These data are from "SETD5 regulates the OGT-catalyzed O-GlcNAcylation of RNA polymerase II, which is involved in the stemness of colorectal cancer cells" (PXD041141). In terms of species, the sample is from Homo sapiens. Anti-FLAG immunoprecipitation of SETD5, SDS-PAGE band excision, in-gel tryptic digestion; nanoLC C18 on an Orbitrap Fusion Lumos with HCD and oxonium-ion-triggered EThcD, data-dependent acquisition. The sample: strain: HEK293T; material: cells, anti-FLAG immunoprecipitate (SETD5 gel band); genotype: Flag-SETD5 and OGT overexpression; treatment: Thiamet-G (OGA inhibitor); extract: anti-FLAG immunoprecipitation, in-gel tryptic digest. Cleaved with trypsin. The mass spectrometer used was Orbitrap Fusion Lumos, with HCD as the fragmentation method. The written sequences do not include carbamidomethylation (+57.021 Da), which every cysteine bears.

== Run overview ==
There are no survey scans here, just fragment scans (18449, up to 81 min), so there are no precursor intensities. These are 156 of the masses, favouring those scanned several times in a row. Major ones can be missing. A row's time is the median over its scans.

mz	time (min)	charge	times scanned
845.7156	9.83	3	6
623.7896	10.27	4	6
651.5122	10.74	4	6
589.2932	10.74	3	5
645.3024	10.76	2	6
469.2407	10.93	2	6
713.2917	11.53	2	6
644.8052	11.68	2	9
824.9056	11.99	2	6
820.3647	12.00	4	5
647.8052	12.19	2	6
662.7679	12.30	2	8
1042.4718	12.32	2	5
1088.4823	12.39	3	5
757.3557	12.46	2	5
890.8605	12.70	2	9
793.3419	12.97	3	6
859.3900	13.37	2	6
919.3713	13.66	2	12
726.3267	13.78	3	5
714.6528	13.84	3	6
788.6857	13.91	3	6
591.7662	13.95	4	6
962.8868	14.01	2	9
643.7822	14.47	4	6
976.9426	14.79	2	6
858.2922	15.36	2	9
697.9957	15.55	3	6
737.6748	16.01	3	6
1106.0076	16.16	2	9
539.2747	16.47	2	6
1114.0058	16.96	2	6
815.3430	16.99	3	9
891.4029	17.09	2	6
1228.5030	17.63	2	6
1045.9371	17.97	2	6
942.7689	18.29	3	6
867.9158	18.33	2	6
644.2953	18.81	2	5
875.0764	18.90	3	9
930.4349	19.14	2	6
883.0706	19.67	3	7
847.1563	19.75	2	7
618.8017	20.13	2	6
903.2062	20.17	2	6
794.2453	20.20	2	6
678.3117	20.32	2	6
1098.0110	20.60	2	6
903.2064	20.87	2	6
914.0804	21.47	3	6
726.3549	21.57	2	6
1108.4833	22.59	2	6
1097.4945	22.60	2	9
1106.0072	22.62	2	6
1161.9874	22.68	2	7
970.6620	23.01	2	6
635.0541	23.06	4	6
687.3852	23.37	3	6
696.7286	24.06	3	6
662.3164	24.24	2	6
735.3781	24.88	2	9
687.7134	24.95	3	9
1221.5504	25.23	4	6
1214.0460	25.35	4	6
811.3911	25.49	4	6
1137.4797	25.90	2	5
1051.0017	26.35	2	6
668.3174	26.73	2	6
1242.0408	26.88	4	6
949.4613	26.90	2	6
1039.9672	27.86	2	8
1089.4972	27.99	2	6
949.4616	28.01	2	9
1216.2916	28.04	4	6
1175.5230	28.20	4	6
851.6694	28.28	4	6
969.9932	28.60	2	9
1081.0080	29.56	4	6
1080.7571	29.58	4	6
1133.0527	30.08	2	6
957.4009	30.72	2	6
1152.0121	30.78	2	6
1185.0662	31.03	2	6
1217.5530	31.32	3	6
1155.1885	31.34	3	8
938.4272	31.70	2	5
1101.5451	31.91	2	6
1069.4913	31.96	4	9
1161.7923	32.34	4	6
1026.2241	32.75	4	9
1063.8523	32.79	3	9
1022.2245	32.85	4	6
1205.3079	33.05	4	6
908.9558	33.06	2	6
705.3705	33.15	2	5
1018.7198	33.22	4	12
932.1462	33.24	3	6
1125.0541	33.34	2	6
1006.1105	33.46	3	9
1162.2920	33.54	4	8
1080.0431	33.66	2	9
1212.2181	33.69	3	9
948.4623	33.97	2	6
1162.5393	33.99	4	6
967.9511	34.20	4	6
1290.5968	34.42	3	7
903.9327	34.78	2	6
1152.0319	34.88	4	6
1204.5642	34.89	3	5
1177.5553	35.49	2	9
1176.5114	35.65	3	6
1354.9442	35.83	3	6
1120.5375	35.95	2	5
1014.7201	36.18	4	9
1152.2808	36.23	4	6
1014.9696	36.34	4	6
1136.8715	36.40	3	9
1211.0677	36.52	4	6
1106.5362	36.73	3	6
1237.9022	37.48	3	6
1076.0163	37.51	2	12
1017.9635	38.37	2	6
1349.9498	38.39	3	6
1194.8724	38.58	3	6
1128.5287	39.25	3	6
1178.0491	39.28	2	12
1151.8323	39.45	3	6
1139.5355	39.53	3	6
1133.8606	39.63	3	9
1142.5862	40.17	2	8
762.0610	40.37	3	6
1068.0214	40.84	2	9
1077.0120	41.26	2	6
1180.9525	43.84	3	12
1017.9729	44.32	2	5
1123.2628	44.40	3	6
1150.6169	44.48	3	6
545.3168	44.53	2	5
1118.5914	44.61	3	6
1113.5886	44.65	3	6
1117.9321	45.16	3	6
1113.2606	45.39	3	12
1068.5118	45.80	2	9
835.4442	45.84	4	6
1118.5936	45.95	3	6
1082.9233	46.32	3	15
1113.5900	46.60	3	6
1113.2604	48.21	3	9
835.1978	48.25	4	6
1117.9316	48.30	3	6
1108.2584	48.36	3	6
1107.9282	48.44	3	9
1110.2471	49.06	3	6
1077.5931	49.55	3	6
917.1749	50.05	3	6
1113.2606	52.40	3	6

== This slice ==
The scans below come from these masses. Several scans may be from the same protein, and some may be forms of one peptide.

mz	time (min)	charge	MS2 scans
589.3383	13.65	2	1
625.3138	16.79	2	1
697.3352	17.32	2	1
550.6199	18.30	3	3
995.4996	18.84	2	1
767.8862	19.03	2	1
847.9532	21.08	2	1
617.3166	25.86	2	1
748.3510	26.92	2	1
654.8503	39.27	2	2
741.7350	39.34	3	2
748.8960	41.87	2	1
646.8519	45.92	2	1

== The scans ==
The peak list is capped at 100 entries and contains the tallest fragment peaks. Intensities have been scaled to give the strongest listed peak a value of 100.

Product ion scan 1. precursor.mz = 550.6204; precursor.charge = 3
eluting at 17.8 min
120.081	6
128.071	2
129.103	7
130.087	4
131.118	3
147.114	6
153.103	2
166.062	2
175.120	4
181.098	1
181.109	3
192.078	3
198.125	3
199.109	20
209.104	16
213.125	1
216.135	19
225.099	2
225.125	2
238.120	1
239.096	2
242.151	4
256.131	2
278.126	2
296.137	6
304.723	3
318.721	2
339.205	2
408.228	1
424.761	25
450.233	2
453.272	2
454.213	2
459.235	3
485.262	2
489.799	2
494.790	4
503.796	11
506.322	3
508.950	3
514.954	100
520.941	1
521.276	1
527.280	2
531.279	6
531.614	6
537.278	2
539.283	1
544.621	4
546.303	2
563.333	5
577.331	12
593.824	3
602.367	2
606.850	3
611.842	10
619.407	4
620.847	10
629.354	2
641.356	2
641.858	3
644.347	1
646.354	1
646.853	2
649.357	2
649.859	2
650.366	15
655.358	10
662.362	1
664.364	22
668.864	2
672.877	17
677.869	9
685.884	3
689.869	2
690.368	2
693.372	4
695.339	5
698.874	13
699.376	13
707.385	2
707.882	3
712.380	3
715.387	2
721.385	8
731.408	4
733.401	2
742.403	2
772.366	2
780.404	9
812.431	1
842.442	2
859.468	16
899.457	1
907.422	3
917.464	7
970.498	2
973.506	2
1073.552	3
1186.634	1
Peaks accounted for:
m/z 175.120: y1 +R
m/z 546.303: y5
m/z 693.372: y6 +F
m/z 780.404: y7 +S
m/z 917.464: y8 +H
m/z 459.235: y8^2
m/z 1073.552: y10 +GV
m/z 537.278: y10^2
m/z 1186.634: y11 +L
m/z 593.824: y11^2
m/z 677.869: y13^2 +PA
m/z 721.385: y14^2 +S
m/z 209.104: b2 +AH
m/z 296.137: b3 +S
m/z 733.401: b8
m/z 899.457: y8-18
m/z 450.233: y8-18^2
m/z 668.864: y13-18^2
m/z 712.380: y14-18^2
m/z 278.126: b3-18
m/z 715.387: b8-18
m/z 181.109: a2
m/z 544.621: prec-18^3
m/z 120.081: F immonium
Peptide call: AHSPALGVHSFSGVQR (0.99)
From: Anaphase-promoting complex subunit 1 (ANAPC1, Q9H1A4)

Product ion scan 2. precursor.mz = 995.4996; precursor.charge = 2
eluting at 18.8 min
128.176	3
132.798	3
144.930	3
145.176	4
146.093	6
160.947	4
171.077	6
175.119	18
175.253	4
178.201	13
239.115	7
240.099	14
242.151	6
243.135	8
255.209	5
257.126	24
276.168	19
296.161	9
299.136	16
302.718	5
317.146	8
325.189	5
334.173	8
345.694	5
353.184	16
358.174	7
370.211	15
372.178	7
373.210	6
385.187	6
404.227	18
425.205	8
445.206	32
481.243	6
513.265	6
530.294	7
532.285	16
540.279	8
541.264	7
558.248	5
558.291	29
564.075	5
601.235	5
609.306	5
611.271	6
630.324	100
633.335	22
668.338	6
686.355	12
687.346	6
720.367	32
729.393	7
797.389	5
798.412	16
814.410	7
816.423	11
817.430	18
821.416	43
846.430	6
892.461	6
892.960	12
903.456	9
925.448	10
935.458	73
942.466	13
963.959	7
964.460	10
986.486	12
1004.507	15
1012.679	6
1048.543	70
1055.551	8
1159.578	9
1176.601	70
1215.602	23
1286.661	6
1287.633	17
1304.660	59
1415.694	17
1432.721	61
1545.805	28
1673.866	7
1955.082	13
Peaks accounted for:
m/z 175.119: y1 +R
m/z 276.168: y2 +T
m/z 404.227: y3 +Q
m/z 532.285: y4 +Q
m/z 633.335: y5 +T
m/z 720.367: y6 +S
m/z 821.416: y7 +T
m/z 935.458: y8 +N
m/z 1048.543: y9 +L
m/z 1176.601: y10 +Q
m/z 1304.660: y11 +Q
m/z 1432.721: y12 +Q
m/z 1545.805: y13 +L
m/z 1673.866: y14 +Q
m/z 317.146: b3 +STQ
m/z 445.206: b4 +Q
m/z 558.291: b5 +L
m/z 686.355: b6 +Q
m/z 814.410: b7 +Q
m/z 942.466: b8 +Q
m/z 1055.551: b9 +L
m/z 1159.578: y10-17
m/z 1286.661: y11-18
m/z 1287.633: y11-17
m/z 1415.694: y12-17
m/z 892.461: y15-18^2
m/z 892.960: y15-17^2
m/z 171.077: b2-18
m/z 299.136: b3-18
m/z 540.279: b5-18
m/z 541.264: b5-17
m/z 668.338: b6-18
m/z 797.389: b7-17
m/z 925.448: b8-17
m/z 530.294: a5
m/z 242.151: internal-QL
m/z 257.126: internal-QQ
m/z 358.174: internal-TQQ
m/z 370.211: internal-QQL
m/z 385.187: internal-QQQ
Peptide call: STQQLQQQLNTSTQQTR (0.99)
From: Ankyrin repeat domain-containing protein 11 (ANKRD11, Q6UB99)

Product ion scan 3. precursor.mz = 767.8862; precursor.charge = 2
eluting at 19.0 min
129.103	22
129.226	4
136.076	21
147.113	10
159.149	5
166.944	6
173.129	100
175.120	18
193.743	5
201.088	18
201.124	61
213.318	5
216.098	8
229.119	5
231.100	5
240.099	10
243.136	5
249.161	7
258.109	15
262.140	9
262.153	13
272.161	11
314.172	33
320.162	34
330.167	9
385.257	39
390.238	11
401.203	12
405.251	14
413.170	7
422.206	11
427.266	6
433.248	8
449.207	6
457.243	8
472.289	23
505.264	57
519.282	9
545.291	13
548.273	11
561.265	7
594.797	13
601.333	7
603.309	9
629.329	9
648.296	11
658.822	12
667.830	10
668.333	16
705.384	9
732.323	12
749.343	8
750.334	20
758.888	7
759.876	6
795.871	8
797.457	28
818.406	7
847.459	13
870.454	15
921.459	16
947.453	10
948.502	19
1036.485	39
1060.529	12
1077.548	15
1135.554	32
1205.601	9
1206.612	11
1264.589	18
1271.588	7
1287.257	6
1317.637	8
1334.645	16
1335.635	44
Peaks accounted for:
m/z 147.113: y1 +K
m/z 262.140: y2 +D
m/z 390.238: y3 +K
m/z 519.282: y4 +E
m/z 847.459: y7 +SQL
m/z 948.502: y8 +T
m/z 1077.548: y9 +E
m/z 1205.601: y10 +Q
m/z 603.309: y10^2
m/z 1334.645: y11 +E
m/z 667.830: y11^2
m/z 201.124: b2 +SL
m/z 330.167: b3 +E
m/z 129.103: y1-18
m/z 1060.529: y9-17
m/z 594.797: y10-17^2
m/z 1317.637: y11-17
m/z 658.822: y11-18^2
m/z 173.129: a2
m/z 758.888: prec-18^2
m/z 668.333: y11^2+i
m/z 1206.612: y10+i
Peptide call: SLEQETSQLEKDK (0.99)
From: Girdin (CCDC88A, Q3V6T2)

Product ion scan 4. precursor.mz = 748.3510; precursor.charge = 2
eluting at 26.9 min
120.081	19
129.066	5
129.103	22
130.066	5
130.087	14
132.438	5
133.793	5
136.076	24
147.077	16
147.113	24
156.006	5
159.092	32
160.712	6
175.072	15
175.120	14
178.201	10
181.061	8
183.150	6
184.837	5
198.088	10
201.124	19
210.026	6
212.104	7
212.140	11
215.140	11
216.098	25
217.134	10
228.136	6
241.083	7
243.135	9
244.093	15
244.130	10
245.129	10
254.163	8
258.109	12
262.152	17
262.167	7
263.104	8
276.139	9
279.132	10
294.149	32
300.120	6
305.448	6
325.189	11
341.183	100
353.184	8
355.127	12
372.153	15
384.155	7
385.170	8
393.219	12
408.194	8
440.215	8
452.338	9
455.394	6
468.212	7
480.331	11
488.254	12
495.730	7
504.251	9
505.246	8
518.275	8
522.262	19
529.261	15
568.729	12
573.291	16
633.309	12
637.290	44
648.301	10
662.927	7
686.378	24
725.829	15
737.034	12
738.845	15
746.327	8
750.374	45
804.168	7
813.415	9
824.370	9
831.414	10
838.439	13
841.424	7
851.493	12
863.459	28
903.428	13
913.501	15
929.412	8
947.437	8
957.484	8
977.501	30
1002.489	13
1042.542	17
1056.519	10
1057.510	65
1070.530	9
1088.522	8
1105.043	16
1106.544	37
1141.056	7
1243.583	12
Peaks accounted for:
m/z 147.113: y1 +K
m/z 294.149: y2 +M(ox)
m/z 393.219: y3 +V
m/z 522.262: y4 +E
m/z 637.290: y5 +D
m/z 750.374: y6 +L
m/z 863.459: y7 +L
m/z 977.501: y8 +N
m/z 1106.544: y9 +E
m/z 175.072: b2 +SS
m/z 746.327: b7
m/z 129.103: y1-18
m/z 130.087: y1-17
m/z 276.139: y2-18
m/z 504.251: y4-18
m/z 573.291: y5-64
m/z 686.378: y6-64
m/z 913.501: y8-64
m/z 1042.542: y9-64
m/z 244.093: b3-18
m/z 372.153: b4-18
m/z 147.077: a2
Peptide call: SSSQENLLDEVM(ox)K (0.99)
From: Girdin (CCDC88A, Q3V6T2)

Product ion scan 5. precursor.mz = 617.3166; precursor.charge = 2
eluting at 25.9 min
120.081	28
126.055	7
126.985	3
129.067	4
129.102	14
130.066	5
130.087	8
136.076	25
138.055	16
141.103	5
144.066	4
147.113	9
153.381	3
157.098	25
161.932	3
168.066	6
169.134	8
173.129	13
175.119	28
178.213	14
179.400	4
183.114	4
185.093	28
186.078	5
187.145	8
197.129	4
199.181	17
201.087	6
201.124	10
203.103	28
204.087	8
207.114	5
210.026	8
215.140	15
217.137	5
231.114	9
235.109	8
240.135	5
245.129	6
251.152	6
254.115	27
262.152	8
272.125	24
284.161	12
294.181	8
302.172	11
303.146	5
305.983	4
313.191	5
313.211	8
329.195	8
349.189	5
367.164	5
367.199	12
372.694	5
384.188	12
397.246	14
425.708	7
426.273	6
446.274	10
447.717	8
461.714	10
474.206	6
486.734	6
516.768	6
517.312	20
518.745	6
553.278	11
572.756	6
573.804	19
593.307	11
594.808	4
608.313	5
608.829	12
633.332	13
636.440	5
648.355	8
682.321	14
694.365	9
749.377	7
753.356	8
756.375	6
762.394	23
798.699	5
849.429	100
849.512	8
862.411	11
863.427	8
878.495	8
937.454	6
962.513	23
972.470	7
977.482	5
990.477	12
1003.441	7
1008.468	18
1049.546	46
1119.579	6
Peaks accounted for:
m/z 175.119: y1 +R
m/z 262.152: y2 +S
m/z 446.274: y4 +AL
m/z 517.312: y5 +A
m/z 648.355: y6 +M
m/z 762.394: y7 +N
m/z 849.429: y8 +S
m/z 962.513: y9 +I
m/z 1049.546: y10 +S
m/z 573.804: y11^2 +P
m/z 185.093: b2 +SP
m/z 272.125: b3 +S
m/z 372.694: y7-18^2
m/z 516.768: y10-17^2
m/z 254.115: b3-18
m/z 367.199: b4-18
m/z 157.098: a2
m/z 608.313: prec-18^2
Peptide call: SPSISNMAALSR (0.99)
From: Anaphase-promoting complex subunit 1 (ANAPC1, Q9H1A4)

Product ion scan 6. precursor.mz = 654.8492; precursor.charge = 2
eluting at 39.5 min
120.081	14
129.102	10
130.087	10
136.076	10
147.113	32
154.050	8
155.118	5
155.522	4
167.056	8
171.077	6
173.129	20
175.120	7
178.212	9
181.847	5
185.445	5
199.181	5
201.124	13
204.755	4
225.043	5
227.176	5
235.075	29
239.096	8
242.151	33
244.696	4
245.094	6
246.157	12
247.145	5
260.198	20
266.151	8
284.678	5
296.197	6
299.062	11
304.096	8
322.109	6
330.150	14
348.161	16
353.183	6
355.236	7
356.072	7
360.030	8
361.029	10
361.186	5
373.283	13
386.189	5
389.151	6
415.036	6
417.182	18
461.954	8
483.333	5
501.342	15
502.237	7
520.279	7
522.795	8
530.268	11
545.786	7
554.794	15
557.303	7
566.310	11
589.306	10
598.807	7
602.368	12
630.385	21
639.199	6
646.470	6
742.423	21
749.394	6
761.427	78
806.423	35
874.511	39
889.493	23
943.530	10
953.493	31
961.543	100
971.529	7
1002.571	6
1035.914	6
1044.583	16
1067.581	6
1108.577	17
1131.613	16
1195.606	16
Peaks accounted for:
m/z 147.113: y1 +K
m/z 260.198: y2 +L
m/z 373.283: y3 +L
m/z 501.342: y4 +Q
m/z 630.385: y5 +E
m/z 761.427: y6 +M
m/z 874.511: y7 +L
m/z 961.543: y8 +S
m/z 1108.577: y9 +M(ox)
m/z 554.794: y9^2
m/z 1195.606: y10 +S
m/z 201.124: b2 +LS
m/z 348.161: b3 +M(ox)
m/z 129.102: y1-18
m/z 130.087: y1-17
m/z 483.333: y4-18
m/z 943.530: y8-18
m/z 1044.583: y9-64
m/z 522.795: y9-64^2
m/z 545.786: y9-18^2
m/z 1131.613: y10-64
m/z 589.306: y10-18^2
m/z 330.150: b3-18
m/z 417.182: b4-18
m/z 530.268: b5-18
m/z 173.129: a2
m/z 199.181: internal-LL-28
m/z 227.176: internal-LL
m/z 235.075: internal-SM(ox)
m/z 242.151: internal-QL
m/z 304.096: internal-SM(ox)S-18
m/z 322.109: internal-SM(ox)S
m/z 355.236: internal-QLL
m/z 389.151: internal-MEQ
m/z 502.237: internal-LMEQ
Peptide call: LSM(ox)SLMEQLLK (0.99)
From: Nucleoporin NUP188 (NUP188, Q5SRE5)

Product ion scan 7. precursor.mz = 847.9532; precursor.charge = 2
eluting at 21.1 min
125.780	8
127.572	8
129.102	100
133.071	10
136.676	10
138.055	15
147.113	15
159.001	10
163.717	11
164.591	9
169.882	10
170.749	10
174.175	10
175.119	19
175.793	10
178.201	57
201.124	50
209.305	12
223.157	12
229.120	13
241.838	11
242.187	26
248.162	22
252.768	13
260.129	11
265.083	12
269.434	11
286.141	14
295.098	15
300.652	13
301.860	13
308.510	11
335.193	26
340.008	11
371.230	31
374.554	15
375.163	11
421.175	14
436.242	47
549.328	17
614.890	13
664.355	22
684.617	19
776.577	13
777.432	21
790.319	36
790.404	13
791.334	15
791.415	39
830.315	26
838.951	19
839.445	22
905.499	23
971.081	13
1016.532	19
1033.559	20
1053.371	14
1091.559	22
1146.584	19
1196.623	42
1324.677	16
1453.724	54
Peaks accounted for:
m/z 147.113: y1 +K
m/z 248.162: y2 +T
m/z 335.193: y3 +S
m/z 436.242: y4 +T
m/z 549.328: y5 +I
m/z 664.355: y6 +D
m/z 777.432: y7 +L
m/z 905.499: y8 +Q
m/z 1033.559: y9 +Q
m/z 1196.623: y10 +Y
m/z 1324.677: y11 +Q
m/z 1453.724: y12 +E
m/z 791.415: y13^2 +K
m/z 242.187: b2 +LK
m/z 371.230: b3 +E
m/z 1146.584: b9
m/z 129.102: y1-18
m/z 1016.532: y9-17
m/z 838.951: prec-18^2
m/z 839.445: prec-17^2
m/z 201.124: internal-LD-28
m/z 229.120: internal-LD
m/z 421.175: internal-EQY
Peptide call: LKEQYQQLDITSTK (0.99)
From: Girdin (CCDC88A, Q3V6T2)

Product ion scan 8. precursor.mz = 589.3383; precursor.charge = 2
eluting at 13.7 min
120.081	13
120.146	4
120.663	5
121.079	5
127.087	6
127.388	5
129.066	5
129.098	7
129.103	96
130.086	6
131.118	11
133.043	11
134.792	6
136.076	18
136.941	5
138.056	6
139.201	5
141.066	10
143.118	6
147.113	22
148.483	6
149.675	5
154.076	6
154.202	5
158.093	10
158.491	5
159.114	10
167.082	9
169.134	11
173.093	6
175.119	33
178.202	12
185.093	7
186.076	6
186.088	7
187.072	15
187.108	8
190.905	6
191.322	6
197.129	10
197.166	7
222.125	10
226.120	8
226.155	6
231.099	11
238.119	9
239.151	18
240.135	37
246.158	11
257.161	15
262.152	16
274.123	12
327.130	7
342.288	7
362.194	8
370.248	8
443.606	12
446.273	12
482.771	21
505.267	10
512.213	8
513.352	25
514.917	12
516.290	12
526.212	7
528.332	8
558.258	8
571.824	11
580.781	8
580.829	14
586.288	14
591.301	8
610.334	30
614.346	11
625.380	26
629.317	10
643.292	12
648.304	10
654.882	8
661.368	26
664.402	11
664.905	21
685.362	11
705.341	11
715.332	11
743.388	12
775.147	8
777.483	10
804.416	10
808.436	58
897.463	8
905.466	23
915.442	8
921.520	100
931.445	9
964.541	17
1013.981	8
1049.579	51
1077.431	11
Peaks accounted for:
m/z 175.119: y1 +R
m/z 246.158: y2 +A
m/z 446.273: y4 +TV
m/z 661.368: y6 +TN
m/z 808.436: y7 +F
m/z 921.520: y8 +I
m/z 1049.579: y9 +Q
m/z 257.161: b2 +KQ
m/z 370.248: b3 +I
m/z 158.093: y1-17
m/z 516.290: y9-18^2
m/z 239.151: b2-18
m/z 240.135: b2-17
m/z 580.829: prec-17^2
m/z 120.081: F immonium
Peptide call: KQIFTNTVAR (0.99)
From: A-kinase anchor protein 11 (AKAP11, Q9UKA4)

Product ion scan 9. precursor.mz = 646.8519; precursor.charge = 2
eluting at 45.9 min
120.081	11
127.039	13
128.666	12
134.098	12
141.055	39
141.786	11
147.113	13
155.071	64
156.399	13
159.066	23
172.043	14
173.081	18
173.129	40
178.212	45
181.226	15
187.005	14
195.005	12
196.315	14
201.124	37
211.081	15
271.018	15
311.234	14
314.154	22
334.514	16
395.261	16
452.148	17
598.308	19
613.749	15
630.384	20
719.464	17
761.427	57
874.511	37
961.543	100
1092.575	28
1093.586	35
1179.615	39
Compared with scan 6, this peptide measures about 15.99 Da lighter. Recurring here: that scan's b2, y1, y5, y6, y7 and y8. Moved by the same mass: scan 6's y9 to 1092.575, y10 to 1179.615.
Peaks accounted for:
m/z 147.113: y1 +K
m/z 630.384: y5
m/z 761.427: y6 +M
m/z 874.511: y7 +L
m/z 961.543: y8 +S
m/z 1092.575: y9 +M
m/z 1179.615: y10 +S
m/z 201.124: b2 +LS
m/z 314.154: b3-18
m/z 173.129: a2
m/z 1093.586: y9+i
Peptide call: LSMSLMEQLLK (0.99)
From: Nucleoporin NUP188 (NUP188, Q5SRE5)

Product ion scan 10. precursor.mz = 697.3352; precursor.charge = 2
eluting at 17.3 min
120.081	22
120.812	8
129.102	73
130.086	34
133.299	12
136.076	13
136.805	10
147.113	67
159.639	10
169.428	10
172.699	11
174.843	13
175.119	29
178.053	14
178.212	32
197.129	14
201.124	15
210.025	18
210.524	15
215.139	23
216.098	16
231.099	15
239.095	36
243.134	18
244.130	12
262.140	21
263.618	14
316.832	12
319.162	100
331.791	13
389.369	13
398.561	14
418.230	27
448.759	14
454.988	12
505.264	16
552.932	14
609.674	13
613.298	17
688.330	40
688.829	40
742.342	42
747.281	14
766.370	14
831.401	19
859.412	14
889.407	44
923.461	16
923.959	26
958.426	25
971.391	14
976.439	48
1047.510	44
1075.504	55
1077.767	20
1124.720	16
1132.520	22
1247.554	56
Peaks accounted for:
m/z 147.113: y1 +K
m/z 262.140: y2 +D
m/z 319.162: y3 +G
m/z 418.230: y4 +V
m/z 505.264: y5 +S
m/z 613.298: b5
m/z 742.342: b6 +E
m/z 889.407: b7 +F
m/z 976.439: b8 +S
m/z 1075.504: b9 +V
m/z 1132.520: b10 +G
m/z 1247.554: b11 +D
m/z 129.102: y1-18
m/z 130.086: y1-17
m/z 244.130: y2-18
m/z 958.426: b8-18
m/z 1047.510: a9
m/z 688.330: prec-18^2
m/z 120.081: F immonium
m/z 688.829: prec-18^2+i
Peptide call: RTPEEEFSVGDK (0.99)
From: Ankyrin repeat domain-containing protein 11 (ANKRD11, Q6UB99)

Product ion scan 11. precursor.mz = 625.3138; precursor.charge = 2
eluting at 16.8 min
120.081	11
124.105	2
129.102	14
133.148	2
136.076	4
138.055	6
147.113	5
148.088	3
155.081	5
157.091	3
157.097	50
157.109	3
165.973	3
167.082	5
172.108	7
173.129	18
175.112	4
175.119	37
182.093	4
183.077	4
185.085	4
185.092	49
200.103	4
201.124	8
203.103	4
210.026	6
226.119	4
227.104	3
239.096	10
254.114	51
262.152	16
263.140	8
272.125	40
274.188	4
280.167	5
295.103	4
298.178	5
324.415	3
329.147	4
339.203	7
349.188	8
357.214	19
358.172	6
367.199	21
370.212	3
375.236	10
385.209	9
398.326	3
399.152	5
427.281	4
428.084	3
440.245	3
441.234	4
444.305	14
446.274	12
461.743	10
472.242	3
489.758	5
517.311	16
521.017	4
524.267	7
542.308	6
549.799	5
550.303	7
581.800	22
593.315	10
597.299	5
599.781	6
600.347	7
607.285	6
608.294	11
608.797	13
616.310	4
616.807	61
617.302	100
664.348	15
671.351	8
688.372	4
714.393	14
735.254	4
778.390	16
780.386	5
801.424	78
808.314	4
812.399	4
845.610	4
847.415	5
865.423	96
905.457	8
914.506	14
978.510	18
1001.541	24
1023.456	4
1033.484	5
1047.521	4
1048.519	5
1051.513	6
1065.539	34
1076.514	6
Relative to scan 5, the neutral mass is about 15.99 Da heavier. Recurring here: that scan's b2, b3, y1, y2, y4 and y5. Moved by the same mass: that scan's y6 to 664.348, y7 to 778.390, y8 to 865.423, y9 to 978.510, y10 to 1065.539.
Peaks accounted for:
m/z 175.119: y1 +R
m/z 262.152: y2 +S
m/z 375.236: y3 +L
m/z 446.274: y4 +A
m/z 517.311: y5 +A
m/z 664.348: y6 +M(ox)
m/z 778.390: y7 +N
m/z 865.423: y8 +S
m/z 978.510: y9 +I
m/z 489.758: y9^2
m/z 1065.539: y10 +S
m/z 581.800: y11^2 +P
m/z 185.092: b2 +SP
m/z 272.125: b3 +S
m/z 385.209: b4 +I
m/z 472.242: b5 +S
m/z 157.109: y1-18
m/z 600.347: y6-64
m/z 714.393: y7-64
m/z 801.424: y8-64
m/z 847.415: y8-18
m/z 914.506: y9-64
m/z 1001.541: y10-64
m/z 1047.521: y10-18
m/z 1048.519: y10-17
m/z 524.267: y10-18^2
m/z 549.799: y11-64^2
m/z 167.082: b2-18
m/z 254.114: b3-18
m/z 367.199: b4-18
m/z 157.097: a2
m/z 357.214: a4
m/z 593.315: prec-64^2
m/z 616.310: prec-18^2
m/z 616.807: prec-17^2
m/z 173.129: internal-SI-28
m/z 201.124: internal-SI
m/z 280.167: internal-PSI-18
m/z 298.178: internal-PSI
Peptide call: SPSISNM(ox)AALSR (0.99)
From: Anaphase-promoting complex subunit 1 (ANAPC1, Q9H1A4)

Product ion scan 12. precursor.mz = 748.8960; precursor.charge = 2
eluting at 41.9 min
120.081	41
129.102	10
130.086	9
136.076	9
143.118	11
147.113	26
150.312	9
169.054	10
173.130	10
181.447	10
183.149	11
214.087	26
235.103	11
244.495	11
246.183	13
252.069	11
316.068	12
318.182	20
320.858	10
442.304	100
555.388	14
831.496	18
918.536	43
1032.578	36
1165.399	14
Peaks accounted for:
m/z 147.113: y1 +K
m/z 246.183: y2 +V
m/z 442.304: y4 +PV
m/z 555.388: y5 +L
m/z 831.496: y7 +EF
m/z 918.536: y8 +S
m/z 1032.578: y9 +N
m/z 318.182: b3 +GLF
m/z 129.102: y1-18
m/z 130.086: y1-17
m/z 143.118: a2
m/z 120.081: F immonium
Peptide call: GLFM(ox)NSEFLPVVK (0.99)
From: Anaphase-promoting complex subunit 1 (ANAPC1, Q9H1A4)

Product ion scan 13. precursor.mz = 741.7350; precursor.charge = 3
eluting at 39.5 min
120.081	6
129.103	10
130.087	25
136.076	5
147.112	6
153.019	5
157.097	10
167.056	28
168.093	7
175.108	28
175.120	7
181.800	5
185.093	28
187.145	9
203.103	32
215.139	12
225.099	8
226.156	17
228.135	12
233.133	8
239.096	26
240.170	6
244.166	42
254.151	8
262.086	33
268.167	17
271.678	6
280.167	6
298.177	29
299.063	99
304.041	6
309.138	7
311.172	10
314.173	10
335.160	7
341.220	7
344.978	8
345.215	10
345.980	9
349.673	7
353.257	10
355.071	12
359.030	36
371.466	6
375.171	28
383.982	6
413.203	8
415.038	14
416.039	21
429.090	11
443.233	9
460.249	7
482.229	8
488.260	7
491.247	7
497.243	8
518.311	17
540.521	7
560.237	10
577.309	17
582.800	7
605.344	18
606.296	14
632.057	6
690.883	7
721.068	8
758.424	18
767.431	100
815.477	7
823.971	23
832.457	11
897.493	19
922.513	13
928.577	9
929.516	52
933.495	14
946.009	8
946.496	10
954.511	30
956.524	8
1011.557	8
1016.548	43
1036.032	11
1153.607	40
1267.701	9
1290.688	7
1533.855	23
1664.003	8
Peaks accounted for: none
Peptide call: unassigned

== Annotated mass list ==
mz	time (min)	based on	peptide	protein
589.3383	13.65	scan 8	KQIFTNTVAR	AKAP11
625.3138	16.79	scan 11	SPSISNM(ox)AALSR	ANAPC1
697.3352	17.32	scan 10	RTPEEEFSVGDK	ANKRD11
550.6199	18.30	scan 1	AHSPALGVHSFSGVQR	ANAPC1
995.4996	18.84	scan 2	STQQLQQQLNTSTQQTR	ANKRD11
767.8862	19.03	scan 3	SLEQETSQLEKDK	CCDC88A
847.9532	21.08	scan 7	LKEQYQQLDITSTK	CCDC88A
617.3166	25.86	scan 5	SPSISNMAALSR	ANAPC1
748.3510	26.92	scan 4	SSSQENLLDEVM(ox)K	CCDC88A
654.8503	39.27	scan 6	LSM(ox)SLMEQLLK	NUP188
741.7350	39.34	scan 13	unknown	-
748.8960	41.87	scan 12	GLFM(ox)NSEFLPVVK	ANAPC1
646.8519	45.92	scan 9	LSMSLMEQLLK	NUP188

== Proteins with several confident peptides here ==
- Scans 1, 5, 11 and 12: 3 peptides of Anaphase-promoting complex subunit 1 (ANAPC1, Q9H1A4). These scans cover residues 341-368 and 1837-1849 of its 1944 residues.
- Scans 2 and 10: 2 peptides of Ankyrin repeat domain-containing protein 11 (ANKRD11, Q6UB99). These scans cover residues 1797-1808 and 2392-2408 of its 2663 residues.
- Scans 3, 4 and 7: 3 peptides of Girdin (CCDC88A, Q3V6T2). These scans cover residues 819-831, 1292-1305 and 1700-1712 of its 1871 residues.